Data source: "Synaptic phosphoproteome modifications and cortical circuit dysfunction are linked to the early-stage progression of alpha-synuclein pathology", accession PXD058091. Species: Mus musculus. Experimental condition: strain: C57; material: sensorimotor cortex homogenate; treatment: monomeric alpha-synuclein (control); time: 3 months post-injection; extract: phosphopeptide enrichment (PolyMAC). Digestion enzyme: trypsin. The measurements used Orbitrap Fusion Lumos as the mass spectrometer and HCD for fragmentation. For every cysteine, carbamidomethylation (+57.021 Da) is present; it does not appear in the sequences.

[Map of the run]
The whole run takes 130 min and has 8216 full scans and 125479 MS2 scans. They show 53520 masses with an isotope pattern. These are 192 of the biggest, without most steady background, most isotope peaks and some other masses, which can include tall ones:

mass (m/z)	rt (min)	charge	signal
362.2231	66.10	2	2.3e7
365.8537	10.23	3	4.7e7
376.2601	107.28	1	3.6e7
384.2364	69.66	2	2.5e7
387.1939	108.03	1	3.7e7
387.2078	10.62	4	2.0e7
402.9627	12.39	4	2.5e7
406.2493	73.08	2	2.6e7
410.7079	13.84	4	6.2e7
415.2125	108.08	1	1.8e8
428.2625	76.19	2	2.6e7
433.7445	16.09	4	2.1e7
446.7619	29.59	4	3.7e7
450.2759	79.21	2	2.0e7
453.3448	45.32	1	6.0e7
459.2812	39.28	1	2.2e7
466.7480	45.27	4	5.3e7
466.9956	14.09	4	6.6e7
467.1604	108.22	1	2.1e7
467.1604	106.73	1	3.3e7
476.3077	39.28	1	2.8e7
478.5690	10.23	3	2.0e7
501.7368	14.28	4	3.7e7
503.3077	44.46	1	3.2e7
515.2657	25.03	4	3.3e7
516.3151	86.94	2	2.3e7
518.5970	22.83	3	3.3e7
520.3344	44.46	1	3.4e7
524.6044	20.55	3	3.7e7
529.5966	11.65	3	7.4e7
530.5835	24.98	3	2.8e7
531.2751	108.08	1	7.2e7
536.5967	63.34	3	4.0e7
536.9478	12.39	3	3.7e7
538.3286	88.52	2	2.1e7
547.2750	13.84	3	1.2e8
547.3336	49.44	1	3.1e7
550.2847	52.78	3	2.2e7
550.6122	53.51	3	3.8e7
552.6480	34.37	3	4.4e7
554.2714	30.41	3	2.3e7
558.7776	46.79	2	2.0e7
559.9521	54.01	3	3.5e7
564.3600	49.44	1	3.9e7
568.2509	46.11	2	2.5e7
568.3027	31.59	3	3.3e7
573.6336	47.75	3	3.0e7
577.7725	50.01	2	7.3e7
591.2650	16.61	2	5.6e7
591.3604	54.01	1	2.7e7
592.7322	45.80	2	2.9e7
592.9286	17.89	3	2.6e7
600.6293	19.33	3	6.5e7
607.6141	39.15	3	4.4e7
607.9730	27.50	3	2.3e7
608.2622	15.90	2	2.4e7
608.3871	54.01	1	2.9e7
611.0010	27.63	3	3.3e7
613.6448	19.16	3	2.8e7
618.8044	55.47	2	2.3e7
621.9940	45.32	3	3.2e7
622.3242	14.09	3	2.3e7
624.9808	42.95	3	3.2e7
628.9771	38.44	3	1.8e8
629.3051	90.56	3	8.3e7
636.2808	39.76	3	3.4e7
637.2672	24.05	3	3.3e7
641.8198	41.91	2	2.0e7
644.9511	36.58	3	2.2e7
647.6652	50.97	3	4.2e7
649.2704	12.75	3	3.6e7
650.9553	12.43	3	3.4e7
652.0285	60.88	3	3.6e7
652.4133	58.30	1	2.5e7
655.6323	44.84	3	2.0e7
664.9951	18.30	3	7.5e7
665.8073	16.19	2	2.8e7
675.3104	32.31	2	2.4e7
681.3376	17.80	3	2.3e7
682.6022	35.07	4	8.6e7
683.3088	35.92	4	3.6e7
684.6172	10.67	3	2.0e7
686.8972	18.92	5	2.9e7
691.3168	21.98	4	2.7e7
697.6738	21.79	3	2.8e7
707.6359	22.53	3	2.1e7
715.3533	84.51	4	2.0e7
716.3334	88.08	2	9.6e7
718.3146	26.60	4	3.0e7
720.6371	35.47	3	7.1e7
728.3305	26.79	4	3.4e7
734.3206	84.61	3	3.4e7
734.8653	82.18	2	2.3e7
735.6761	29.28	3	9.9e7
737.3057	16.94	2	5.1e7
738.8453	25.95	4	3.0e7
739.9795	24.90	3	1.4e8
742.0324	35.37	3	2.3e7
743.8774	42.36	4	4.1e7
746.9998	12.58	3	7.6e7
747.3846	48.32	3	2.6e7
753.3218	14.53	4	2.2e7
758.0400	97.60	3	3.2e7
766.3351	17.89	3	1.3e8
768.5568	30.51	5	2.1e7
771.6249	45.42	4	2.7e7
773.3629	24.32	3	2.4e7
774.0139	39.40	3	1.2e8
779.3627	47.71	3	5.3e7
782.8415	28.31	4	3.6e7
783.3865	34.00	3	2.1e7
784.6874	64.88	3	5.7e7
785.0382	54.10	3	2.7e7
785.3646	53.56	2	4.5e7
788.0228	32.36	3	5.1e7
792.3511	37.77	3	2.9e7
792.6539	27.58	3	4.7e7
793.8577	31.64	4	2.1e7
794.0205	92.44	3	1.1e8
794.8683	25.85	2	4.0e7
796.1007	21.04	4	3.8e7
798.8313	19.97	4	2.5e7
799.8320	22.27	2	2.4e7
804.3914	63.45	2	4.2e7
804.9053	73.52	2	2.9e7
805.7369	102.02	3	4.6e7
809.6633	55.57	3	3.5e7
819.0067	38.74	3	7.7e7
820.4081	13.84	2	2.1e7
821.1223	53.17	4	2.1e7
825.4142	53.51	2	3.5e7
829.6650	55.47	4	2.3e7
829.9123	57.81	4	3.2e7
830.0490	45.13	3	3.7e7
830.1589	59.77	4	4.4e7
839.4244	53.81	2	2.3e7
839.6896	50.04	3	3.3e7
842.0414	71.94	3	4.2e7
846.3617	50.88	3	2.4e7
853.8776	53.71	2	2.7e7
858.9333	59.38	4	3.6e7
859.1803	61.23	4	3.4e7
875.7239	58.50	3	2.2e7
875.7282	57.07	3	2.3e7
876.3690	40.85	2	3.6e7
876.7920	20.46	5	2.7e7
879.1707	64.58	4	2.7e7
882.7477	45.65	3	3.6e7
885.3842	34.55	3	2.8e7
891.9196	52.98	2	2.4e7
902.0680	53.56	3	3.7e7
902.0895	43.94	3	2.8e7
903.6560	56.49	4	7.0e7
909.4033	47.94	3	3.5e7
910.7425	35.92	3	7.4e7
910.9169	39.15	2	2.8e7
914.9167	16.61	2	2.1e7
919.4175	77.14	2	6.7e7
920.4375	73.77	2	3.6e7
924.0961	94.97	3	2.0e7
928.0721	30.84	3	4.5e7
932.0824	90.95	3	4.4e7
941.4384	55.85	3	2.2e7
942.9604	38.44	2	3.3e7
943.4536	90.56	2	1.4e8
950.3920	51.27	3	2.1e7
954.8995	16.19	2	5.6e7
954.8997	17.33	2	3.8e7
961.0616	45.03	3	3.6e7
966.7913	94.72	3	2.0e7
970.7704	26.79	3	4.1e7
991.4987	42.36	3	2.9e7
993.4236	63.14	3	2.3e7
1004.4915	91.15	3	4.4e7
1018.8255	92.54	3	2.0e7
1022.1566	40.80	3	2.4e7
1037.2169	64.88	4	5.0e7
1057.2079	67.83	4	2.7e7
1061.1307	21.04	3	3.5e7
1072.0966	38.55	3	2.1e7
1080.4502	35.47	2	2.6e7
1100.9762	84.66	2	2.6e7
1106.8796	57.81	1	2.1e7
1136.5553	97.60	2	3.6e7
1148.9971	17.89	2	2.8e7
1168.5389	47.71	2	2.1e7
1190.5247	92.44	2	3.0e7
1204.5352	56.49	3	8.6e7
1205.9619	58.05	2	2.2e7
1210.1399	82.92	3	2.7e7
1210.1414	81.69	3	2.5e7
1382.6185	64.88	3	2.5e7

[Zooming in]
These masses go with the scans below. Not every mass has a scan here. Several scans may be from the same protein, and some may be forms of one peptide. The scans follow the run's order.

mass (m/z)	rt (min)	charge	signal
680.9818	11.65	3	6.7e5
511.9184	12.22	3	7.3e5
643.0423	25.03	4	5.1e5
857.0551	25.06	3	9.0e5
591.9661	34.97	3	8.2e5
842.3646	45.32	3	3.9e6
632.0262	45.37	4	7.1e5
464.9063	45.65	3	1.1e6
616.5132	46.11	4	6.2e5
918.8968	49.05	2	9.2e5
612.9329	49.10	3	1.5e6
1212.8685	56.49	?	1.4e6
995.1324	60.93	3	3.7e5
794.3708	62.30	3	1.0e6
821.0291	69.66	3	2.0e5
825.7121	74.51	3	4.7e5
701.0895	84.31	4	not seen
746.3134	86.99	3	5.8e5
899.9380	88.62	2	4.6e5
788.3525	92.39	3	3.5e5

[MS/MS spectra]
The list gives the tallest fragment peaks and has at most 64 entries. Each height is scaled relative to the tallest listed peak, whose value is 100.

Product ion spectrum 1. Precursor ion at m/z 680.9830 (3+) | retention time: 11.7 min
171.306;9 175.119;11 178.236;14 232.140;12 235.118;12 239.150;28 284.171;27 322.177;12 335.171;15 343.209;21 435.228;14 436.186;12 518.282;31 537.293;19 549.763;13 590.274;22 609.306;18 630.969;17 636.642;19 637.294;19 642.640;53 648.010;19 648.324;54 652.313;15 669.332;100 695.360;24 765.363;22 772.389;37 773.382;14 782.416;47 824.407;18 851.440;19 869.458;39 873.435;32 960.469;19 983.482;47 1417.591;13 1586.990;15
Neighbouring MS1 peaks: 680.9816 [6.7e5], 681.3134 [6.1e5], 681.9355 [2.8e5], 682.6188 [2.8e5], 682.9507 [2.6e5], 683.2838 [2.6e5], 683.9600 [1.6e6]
Best hit: VRPNSDLSNSTGQS(ph)PHHK 90%
Fragment ions: 284.17: y2, 518.28: y4, 669.33: b6, 335.17: b6++, 782.42: b7, 869.46: b8, 435.23: b8++, 983.48: b9, 772.39: y7-H3PO4, 873.44: y8-H3PO4, 960.47: y9-H3PO4, 239.15: b2-NH3, 652.31: b6-NH3, 851.44: b8-H2O, 648.32: prec-H3PO4+++, 235.12: internal PH

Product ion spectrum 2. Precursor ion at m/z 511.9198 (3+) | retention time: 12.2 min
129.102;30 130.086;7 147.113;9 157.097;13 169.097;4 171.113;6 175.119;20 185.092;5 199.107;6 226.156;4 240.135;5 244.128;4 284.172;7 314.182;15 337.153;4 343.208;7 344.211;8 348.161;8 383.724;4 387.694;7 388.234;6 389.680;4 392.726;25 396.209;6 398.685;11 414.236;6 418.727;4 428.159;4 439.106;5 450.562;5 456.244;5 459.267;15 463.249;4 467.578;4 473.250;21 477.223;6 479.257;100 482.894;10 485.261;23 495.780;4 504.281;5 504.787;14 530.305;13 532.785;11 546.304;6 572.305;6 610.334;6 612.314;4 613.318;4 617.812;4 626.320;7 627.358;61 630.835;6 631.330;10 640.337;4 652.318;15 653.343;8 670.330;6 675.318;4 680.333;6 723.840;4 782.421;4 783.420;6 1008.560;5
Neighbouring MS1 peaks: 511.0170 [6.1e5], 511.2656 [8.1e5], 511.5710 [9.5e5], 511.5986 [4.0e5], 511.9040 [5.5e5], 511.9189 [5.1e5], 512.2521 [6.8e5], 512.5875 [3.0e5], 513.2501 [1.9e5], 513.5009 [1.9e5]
Best hit: TPTKSS(ph)PQPAAAAAR 80%; TPTKS(ph)SPQPAAAAAR 15%
The fragments leave the site open.
Fragment ions (best match): 175.12: y1, 388.23: y4, 459.27: y5, 530.31: y6, 627.36: y7, 314.18: y7++, 199.11: b2, 610.33: y7-NH3, 631.33: b14-H3PO4++, 171.11: a2, 479.26: prec-H3PO4+++, 240.14: internal PAA, 414.24: internal PTKS

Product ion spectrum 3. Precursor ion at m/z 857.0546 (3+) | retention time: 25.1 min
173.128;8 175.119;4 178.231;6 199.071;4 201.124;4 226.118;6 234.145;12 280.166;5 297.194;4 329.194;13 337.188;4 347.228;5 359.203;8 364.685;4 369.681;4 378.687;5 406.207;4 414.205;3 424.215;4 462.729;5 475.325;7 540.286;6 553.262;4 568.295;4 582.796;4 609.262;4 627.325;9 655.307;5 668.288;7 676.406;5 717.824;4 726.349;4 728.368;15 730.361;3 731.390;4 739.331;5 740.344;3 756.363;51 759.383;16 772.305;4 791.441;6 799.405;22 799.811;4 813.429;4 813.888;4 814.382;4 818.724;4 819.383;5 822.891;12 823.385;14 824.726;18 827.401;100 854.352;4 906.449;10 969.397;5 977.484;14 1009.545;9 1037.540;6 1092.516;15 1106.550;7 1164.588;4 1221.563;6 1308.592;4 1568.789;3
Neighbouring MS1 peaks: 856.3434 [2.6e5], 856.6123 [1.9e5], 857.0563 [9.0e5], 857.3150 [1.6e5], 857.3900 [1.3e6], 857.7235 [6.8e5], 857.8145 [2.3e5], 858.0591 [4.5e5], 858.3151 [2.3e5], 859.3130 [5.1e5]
Best hit: TARPNSEAPLS(ph)GSEDADDSNKLSK 90%; TARPNSEAPLSGS(ph)EDADDSNKLSK 5%
The fragments leave the site open.
Fragment ions (best match): 234.15: y2, 347.23: y3, 475.33: y4, 676.41: y6, 791.44: y7, 906.45: y8, 977.48: y9, 1092.52: y10, 1221.56: y11, 1308.59: y12, 329.19: b3, 540.29: b5, 627.33: b6, 756.36: b7, 378.69: b7++, 827.40: b8, 414.21: b8++, 462.73: b9++, 1037.54: b10, 739.33: b14++, 717.82: y14-H3PO4++, 822.89: y16-H3PO4++, 369.68: b7-H2O++, 1106.55: b11-H3PO4, 728.37: a7, 799.41: a8, 1009.55: a10, 173.13: internal LS-CO, 201.12: internal LS, 823.39: y16-H3PO4++ isotope

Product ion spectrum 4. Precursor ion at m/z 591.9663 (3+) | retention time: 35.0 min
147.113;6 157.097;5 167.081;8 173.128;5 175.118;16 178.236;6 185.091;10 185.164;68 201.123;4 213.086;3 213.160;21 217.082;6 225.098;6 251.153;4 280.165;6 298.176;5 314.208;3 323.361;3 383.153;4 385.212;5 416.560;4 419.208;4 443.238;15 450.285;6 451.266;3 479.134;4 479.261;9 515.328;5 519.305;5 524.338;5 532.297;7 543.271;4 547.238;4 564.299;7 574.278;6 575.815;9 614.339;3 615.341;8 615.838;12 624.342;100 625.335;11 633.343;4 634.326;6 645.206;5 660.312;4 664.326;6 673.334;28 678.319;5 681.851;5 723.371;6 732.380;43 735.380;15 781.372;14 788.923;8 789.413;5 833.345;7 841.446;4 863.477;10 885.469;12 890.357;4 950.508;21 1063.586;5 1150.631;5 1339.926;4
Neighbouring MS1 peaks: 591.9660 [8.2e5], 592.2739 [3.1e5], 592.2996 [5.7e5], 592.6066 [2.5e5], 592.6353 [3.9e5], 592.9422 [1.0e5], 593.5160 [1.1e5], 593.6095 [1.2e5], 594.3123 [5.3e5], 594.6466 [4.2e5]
Best hit: VITDPSLSKTDS(ph)FKR 98%
Fragment ions: 175.12: y1, 450.29: y3, 833.35: y6, 673.33: y11++, 781.37: y13++, 213.16: b2, 314.21: b3, 519.31: y4-H3PO4, 634.33: y5-H3PO4, 735.38: y6-H3PO4, 863.48: y7-H3PO4, 950.51: y8-H3PO4, 1063.59: y9-H3PO4, 532.30: y9-H3PO4++, 1150.63: y10-H3PO4, 575.82: y10-H3PO4++, 624.34: y11-H3PO4++, 664.33: y11-H2O++, 681.85: y12-H3PO4++, 732.38: y13-H3PO4++, 788.92: y14-H3PO4++, 185.16: a2, 157.10: internal PS-CO, 167.08: internal PS-H2O, 173.13: internal SL-CO, 185.09: internal PS, 201.12: internal SL, 213.09: internal DP, 217.08: internal TD, 280.17: internal PSL-H2O, 298.18: internal PSL

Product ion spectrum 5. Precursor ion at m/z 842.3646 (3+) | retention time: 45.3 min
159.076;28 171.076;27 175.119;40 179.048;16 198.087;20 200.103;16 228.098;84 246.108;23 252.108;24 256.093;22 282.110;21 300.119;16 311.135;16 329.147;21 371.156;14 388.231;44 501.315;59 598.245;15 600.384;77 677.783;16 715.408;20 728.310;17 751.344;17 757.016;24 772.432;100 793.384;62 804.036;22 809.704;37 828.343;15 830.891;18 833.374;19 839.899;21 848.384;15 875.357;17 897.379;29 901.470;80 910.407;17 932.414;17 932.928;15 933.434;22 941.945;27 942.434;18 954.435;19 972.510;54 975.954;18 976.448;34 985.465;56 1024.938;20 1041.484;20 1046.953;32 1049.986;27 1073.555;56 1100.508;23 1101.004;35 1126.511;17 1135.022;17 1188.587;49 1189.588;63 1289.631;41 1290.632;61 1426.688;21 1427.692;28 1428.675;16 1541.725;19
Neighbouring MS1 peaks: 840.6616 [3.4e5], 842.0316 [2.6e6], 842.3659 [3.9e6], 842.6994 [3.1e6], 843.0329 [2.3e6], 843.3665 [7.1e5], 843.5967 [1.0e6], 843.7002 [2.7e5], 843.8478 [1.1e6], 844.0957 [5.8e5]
Best hit: SAST(ph)ESGFHN(deam)HTDTAEGDVLAAAR 50%; SASTES(ph)GFHNHTDTAEGDVLAAAR at M+1 35%
Fragment ions (best match): 175.12: y1, 388.23: y4, 501.32: y5, 600.38: y6, 715.41: y7, 772.43: y8, 901.47: y9, 972.51: y10, 1073.56: y11, 1188.59: y12, 1289.63: y13, 1426.69: y14, 1541.73: y15, 839.90: y16++, 941.95: y18++, 985.47: y19++, 1049.99: y20++, 159.08: b2, 246.11: b3, 830.89: y16-H2O++, 932.93: y18-H2O++, 933.43: y18-NH3++, 976.45: y19-H2O++, 1135.02: y22-H3PO4++, 228.10: b3-H2O, 329.15: b4-H3PO4, 828.34: b16-H3PO4++, 809.70: prec-H3PO4+++, 1189.59: y12 isotope, 1290.63: y13 isotope, 1427.69: y14 isotope

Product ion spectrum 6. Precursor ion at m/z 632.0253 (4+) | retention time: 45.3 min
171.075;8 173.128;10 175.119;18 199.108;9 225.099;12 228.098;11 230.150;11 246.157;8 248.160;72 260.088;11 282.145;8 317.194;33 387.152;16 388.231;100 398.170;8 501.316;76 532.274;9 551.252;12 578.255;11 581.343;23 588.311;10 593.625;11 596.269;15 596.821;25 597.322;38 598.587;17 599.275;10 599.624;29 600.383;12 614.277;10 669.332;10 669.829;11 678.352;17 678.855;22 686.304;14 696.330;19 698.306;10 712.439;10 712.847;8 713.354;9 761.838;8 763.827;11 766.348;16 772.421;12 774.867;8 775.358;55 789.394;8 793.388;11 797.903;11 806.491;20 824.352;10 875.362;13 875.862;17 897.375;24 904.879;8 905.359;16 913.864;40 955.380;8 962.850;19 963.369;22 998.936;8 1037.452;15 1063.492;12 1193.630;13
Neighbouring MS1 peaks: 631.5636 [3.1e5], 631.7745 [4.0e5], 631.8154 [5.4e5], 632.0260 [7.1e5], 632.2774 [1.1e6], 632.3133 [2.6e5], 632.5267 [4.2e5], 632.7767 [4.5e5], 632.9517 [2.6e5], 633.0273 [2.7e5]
Best hit: S(ph)ASTESGFHNHTDTAEGDVLAAAR at M+1 30%; SAS(ph)TESGFHNHTDTAEGDVLAAAR at M+1 20%; SASTESGFHNHTDT(ph)AEGDVLAAAR at M+1 10%; SASTES(ph)GFHNHTDTAEGDVLAAAR at M+1 10%
The fragments leave the site open.
Fragment ions (best match): 175.12: y1, 246.16: y2, 317.19: y3, 388.23: y4, 501.32: y5, 600.38: y6, 962.85: b18++, 228.10: b3-H3PO4, 913.86: b18-H3PO4++

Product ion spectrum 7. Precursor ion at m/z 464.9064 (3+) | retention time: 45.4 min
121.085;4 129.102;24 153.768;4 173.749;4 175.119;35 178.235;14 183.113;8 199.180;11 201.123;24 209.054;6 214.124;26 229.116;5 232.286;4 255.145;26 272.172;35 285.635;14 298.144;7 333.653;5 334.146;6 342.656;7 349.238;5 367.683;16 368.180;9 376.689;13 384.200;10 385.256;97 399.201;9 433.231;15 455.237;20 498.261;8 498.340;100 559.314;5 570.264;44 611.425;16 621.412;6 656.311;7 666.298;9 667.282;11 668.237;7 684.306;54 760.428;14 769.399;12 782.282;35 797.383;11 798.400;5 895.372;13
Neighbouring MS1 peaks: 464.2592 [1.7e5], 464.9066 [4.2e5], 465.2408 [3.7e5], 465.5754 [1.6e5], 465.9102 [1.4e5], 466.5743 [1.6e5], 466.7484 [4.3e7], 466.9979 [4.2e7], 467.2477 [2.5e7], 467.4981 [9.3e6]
Best hit: RSAS(ph)ADNLILPR 55%; RS(ph)ASADNLILPR 40%
The fragments leave the site open.
Fragment ions (best match): 175.12: y1, 272.17: y2, 385.26: y3, 498.34: y4, 611.43: y5, 668.24: b6, 782.28: b7, 895.37: b8, 255.15: y2-NH3, 384.20: b4-H3PO4, 455.24: b5-H3PO4, 570.26: b6-H3PO4, 285.64: b6-H3PO4++, 684.31: b7-H3PO4, 342.66: b7-H3PO4++, 399.20: b8-H3PO4++

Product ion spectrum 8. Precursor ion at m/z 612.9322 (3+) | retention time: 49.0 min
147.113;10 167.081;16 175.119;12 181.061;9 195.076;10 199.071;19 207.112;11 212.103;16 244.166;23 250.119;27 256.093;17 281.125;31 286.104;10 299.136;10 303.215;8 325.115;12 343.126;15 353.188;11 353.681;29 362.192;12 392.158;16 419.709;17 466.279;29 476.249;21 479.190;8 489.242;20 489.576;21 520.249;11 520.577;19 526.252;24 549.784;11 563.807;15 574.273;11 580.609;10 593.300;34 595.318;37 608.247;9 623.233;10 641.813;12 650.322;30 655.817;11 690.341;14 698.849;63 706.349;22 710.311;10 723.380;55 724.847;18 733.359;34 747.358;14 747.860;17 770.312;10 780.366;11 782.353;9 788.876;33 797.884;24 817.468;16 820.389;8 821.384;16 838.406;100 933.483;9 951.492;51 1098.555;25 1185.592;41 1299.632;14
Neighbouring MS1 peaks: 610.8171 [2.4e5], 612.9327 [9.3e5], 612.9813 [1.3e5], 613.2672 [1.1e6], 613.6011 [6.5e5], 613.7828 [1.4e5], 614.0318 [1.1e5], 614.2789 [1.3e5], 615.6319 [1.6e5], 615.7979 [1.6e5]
Best hit: GSES(ph)PNSFLDQEYRK 99%
Fragment ions: 147.11: y1, 303.22: y2, 466.28: y3, 595.32: y4, 723.38: y5, 362.19: y5++, 838.41: y6, 419.71: y6++, 951.49: y7, 476.25: y7++, 1098.56: y8, 549.78: y8++, 1185.59: y9, 593.30: y9++, 1299.63: y10, 650.32: y10++, 698.85: y11++, 782.35: y12++, 706.35: y5-NH3, 353.19: y5-H2O++, 353.68: y5-NH3++, 820.39: y6-H2O, 821.38: y6-NH3, 933.48: y7-H2O, 641.81: y10-NH3++, 690.34: y11-NH3++, 733.36: y12-H3PO4++, 797.88: y13-H3PO4++, 256.09: b3-H2O, 343.13: b4-H3PO4, 212.10: internal PN, 281.13: internal PNS-H2O, 299.14: internal PNS

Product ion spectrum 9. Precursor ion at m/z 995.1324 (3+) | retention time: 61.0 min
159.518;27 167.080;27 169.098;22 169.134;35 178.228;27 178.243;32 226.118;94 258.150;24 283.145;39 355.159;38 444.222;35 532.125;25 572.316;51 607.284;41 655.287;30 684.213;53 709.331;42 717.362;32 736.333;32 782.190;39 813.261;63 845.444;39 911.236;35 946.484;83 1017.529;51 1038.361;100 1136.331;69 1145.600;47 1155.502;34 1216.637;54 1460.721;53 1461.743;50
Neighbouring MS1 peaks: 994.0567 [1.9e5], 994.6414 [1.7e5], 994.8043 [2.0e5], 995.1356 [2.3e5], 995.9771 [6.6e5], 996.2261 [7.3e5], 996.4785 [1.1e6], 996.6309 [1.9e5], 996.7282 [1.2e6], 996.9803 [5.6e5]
Best hit: S(ph)EPVKEEGSELEQPFAQATSSVGPDRK at M+1 55%; SEPVKEEGS(ph)ELEQPFAQATSSVGPDRK at M+1 35%
The fragments leave the site open.
Fragment ions (best match): 258.15: y4++, 572.32: y5, 845.44: y8, 946.48: y9, 1017.53: y10, 1145.60: y11, 1216.64: y12, 1460.72: y14, 355.16: internal EQP, 444.22: internal QPFA

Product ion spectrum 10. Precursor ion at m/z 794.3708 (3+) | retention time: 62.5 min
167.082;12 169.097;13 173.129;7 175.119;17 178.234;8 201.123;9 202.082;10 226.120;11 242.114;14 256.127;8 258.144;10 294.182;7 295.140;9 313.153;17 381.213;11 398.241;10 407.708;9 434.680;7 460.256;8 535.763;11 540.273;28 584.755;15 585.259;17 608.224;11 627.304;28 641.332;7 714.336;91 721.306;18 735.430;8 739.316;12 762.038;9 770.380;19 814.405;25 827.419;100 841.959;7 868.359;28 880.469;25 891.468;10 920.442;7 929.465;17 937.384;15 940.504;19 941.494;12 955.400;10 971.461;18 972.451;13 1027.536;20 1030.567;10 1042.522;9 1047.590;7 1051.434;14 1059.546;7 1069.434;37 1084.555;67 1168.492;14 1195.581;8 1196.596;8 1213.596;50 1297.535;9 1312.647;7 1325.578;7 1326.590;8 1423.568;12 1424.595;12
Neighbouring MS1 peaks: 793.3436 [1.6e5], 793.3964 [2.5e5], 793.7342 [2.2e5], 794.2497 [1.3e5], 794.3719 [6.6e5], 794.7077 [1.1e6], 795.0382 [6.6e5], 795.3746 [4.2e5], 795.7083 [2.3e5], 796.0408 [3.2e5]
Best hit: RSS(ph)AGSLESNVEGSIISSPHMR 45%; RS(ph)SAGSLESNVEGSIISSPHMR 45%; RSSAGS(ph)LESNVEGSIISSPHMR 10%
The fragments leave the site open.
Fragment ions (best match): 175.12: y1, 540.27: y4, 627.30: y5, 714.34: y6, 827.42: y7, 940.50: y8, 1027.54: y9, 1084.56: y10, 1213.60: y11, 739.32: b7, 868.36: b8, 434.68: b8++, 955.40: b9, 1069.43: b10, 1168.49: b11, 584.76: b11++, 1297.54: b12, 721.31: b14++, 1195.58: y11-H2O, 608.22: b6-H2O, 641.33: b7-H3PO4, 770.38: b8-H3PO4, 937.38: b9-H2O, 971.46: b10-H3PO4, 1051.43: b10-H2O, 535.76: b11-H3PO4++, 1423.57: b14-H2O, 173.13: internal SL-CO, 201.12: internal SL, 202.08: internal SN, 258.14: internal GSL, 585.26: b11++ isotope

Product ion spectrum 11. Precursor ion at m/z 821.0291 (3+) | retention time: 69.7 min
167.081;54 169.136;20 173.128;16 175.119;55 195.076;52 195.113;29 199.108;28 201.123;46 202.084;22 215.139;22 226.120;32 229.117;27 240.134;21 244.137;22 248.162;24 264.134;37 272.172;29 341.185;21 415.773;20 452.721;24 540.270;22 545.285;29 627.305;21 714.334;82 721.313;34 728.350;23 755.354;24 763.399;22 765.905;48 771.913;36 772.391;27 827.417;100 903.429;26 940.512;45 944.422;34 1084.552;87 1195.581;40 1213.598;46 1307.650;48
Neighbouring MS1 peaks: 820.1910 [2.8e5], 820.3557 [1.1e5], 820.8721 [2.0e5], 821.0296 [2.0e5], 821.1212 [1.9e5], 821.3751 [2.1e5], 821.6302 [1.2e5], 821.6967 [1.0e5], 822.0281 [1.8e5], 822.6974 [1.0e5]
Best hit: RSS(ph)AGS(ph)LESNVEGSIISSPHMR 25%; RS(ph)SAGS(ph)LESNVEGSIISSPHMR 20%; RS(ph)S(ph)AGSLESNVEGSIISSPHMR 15%; RSS(ph)AGSLES(ph)NVEGSIISSPHMR 10%
The fragments leave the site open.
Fragment ions (best match): 175.12: y1, 540.27: y4, 627.31: y5, 714.33: y6, 827.42: y7, 1084.55: y10, 1213.60: y11, 244.14: b2, 1195.58: y11-H2O

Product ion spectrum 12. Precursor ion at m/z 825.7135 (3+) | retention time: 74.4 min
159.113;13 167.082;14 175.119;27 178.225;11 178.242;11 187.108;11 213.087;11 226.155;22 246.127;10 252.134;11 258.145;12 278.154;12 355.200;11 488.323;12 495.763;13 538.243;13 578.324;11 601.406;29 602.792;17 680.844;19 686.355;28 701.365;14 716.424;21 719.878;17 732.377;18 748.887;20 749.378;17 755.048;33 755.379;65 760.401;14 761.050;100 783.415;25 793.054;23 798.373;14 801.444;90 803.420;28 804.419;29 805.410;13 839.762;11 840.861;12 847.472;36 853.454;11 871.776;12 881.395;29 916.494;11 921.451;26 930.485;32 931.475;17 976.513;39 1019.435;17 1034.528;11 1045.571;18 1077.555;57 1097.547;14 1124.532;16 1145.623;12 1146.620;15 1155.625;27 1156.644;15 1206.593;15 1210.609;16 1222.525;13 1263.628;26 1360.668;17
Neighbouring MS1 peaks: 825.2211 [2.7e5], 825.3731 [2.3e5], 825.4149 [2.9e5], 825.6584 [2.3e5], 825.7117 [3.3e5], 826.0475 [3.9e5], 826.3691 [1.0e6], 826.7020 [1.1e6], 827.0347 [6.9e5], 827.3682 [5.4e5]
Best hit: TIRS(ph)PYT(ph)PDEPKEPIWVMR 55%; T(ph)IRSPYT(ph)PDEPKEPIWVMR 10%; TIRS(ph)PY(ph)TPDEPKEPIWVMR 10%; T(ph)IRS(ph)PYTPDEPKEPIWVMR 5%
The fragments leave the site open.
Fragment ions (best match): 175.12: y1, 801.44: y6, 930.49: y7, 1155.63: y9, 578.32: y9++, 748.89: y12++, 538.24: b4, 881.40: b7-H3PO4, 1222.53: b10-H3PO4, 793.05: prec-H3PO4+++, 355.20: internal EPK

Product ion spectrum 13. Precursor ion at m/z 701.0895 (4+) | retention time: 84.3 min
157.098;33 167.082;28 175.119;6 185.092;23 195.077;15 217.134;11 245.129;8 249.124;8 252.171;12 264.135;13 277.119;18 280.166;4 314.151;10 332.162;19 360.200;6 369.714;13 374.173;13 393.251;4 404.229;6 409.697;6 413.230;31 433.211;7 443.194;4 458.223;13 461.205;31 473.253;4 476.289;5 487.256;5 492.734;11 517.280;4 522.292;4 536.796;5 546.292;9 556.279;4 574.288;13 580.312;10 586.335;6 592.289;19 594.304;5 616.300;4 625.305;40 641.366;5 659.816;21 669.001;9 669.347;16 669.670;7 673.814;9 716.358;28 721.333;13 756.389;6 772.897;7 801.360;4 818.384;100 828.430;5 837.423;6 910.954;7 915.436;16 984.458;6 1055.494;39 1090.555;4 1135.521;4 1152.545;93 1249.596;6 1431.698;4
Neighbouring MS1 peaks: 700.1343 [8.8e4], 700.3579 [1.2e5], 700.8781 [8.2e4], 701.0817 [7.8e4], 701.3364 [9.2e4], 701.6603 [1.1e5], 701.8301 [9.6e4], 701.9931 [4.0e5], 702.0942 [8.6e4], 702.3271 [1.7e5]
Best hit: no peptide assigned

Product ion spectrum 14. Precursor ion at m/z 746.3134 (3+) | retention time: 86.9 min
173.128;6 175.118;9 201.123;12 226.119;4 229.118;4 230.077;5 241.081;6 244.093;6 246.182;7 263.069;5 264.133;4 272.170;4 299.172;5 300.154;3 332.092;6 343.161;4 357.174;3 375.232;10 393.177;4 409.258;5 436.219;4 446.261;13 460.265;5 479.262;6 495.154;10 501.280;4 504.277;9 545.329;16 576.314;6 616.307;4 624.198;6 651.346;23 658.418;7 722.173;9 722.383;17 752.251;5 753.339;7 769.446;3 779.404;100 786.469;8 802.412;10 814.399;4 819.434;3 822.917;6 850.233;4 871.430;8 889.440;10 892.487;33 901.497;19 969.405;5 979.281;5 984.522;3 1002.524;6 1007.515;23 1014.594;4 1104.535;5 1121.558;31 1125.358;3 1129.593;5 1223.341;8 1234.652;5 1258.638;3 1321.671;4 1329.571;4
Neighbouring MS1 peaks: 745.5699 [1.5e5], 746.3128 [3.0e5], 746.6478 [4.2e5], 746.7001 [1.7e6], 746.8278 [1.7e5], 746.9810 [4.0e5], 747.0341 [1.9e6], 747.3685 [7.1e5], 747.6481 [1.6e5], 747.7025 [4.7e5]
Best hit: M(ox)DS(ph)YEQEEDIDQIVAEVK 99%
Fragment ions: 246.18: y2, 446.26: y4, 545.33: y5, 658.42: y6, 786.47: y7, 901.50: y8, 1014.59: y9, 1129.59: y10, 1258.64: y11, 263.07: b2, 722.17: b5, 850.23: b6, 979.28: b7, 1223.34: b9, 769.45: y7-NH3, 814.40: y14-NH3++, 332.09: b3-H3PO4, 495.15: b4-H3PO4, 624.20: b5-H3PO4, 752.25: b6-H3PO4, 1125.36: b9-H3PO4, 300.15: internal VAE, 357.17: internal IDQ

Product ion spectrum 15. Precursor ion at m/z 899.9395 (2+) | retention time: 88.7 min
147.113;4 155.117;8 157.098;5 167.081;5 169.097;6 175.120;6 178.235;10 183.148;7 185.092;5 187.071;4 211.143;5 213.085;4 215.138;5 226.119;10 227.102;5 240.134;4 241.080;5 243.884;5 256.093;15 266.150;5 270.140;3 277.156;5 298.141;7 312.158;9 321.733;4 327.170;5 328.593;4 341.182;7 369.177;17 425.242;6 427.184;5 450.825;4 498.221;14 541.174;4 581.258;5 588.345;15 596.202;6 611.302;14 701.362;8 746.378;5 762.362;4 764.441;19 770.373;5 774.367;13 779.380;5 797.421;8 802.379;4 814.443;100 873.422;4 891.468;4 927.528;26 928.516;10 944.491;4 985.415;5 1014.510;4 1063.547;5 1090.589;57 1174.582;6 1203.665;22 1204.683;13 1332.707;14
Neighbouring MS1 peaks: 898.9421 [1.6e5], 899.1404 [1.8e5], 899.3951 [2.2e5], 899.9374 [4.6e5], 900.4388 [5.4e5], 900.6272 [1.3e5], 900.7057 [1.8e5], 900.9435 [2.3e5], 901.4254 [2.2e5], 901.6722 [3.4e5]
Best hit: ADS(ph)IEIYIPEAQTRL 99%
Fragment ions: 588.35: y5, 814.44: y7, 927.53: y8, 1090.59: y9, 1203.67: y10, 1332.71: y11, 187.07: b2, 596.20: b5, 985.42: b8, 797.42: y7-NH3, 256.09: b3-H3PO4, 369.18: b4-H3PO4, 498.22: b5-H3PO4, 611.30: b6-H3PO4, 774.37: b7-H3PO4, 183.15: internal IP-CO, 211.14: internal IP, 227.10: internal PE, 277.16: internal IY, 298.14: internal PEA

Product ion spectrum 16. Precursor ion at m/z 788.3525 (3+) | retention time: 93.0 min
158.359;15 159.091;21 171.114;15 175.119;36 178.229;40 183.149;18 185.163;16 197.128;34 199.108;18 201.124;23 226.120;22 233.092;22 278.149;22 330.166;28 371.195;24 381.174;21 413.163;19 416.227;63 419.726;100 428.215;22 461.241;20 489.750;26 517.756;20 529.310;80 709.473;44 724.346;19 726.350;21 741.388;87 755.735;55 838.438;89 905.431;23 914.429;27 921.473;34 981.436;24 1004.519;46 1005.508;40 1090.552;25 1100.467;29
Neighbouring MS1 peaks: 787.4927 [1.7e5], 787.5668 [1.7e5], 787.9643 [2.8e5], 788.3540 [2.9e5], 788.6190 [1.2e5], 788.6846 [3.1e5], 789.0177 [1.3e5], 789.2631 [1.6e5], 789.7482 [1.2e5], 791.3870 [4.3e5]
Best hit: GLDVLGGEPQEMS(ph)TFHPESPR 25%; GLDVLGGEPQEMSTFHPES(ph)PR 15%; GLDVLGGEPQEMST(ph)FHPESPR 15%
The fragments leave the site open.
Fragment ions (best match): 175.12: y1, 171.11: b2, 741.39: b8, 838.44: b9

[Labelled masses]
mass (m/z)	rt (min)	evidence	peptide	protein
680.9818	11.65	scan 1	VRPNSDLSNSTGQS(ph)PHHK	Mark3
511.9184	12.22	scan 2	TPTKSS(ph)PQPAAAAAR (site uncertain)	RIKEN cDNA B630019K06 gene (Q7TNS5)
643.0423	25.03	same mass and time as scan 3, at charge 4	TARPNSEAPLS(ph)GSEDADDSNKLSK (site uncertain)	Eif5b
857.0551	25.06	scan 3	TARPNSEAPLS(ph)GSEDADDSNKLSK (site uncertain)	Eif5b
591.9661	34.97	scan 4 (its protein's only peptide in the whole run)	VITDPSLSKTDS(ph)FKR	Birc6 (rests on one peptide)
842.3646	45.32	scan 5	SAST(ph)ESGFHN(deam)HTDTAEGDVLAAAR (modification uncertain)	Apba1
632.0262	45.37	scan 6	S(ph)ASTESGFHNHTDTAEGDVLAAAR at M+1 (only a guess)	Apba1, if the peptide is right
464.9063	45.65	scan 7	RSAS(ph)ADNLILPR (site uncertain)	Ccny
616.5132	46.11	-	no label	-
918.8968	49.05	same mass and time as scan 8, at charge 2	GSES(ph)PNSFLDQEYRK	Cnksr2
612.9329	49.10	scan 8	GSES(ph)PNSFLDQEYRK	Cnksr2
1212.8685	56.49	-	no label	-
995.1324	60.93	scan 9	S(ph)EPVKEEGSELEQPFAQATSSVGPDRK at M+1 (site uncertain)	Safb (or a close relative)
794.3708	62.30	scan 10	RSS(ph)AGSLESNVEGSIISSPHMR (site uncertain)	Iqsec1
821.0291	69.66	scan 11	RSS(ph)AGS(ph)LESNVEGSIISSPHMR (only a guess)	Iqsec1, if the peptide is right
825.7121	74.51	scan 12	TIRS(ph)PYT(ph)PDEPKEPIWVMR (site uncertain)	Apba1
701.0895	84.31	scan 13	no label	-
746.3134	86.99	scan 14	M(ox)DS(ph)YEQEEDIDQIVAEVK	Apba1
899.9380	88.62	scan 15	ADS(ph)IEIYIPEAQTRL	Dlgap2 (or a close relative)
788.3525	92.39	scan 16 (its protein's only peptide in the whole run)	GLDVLGGEPQEMS(ph)TFHPESPR (only a guess)	Fat3, if the peptide is right (rests on one peptide)

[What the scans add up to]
- Scans 5, 12 and 14: 3 peptides of Amyloid-beta A4 precursor protein-binding family A member 1 (Apba1, B2RUJ5). These scans cover residues 82-105, 265-282 and 369-387 of its 842 residues. Scan 6 may belong here too.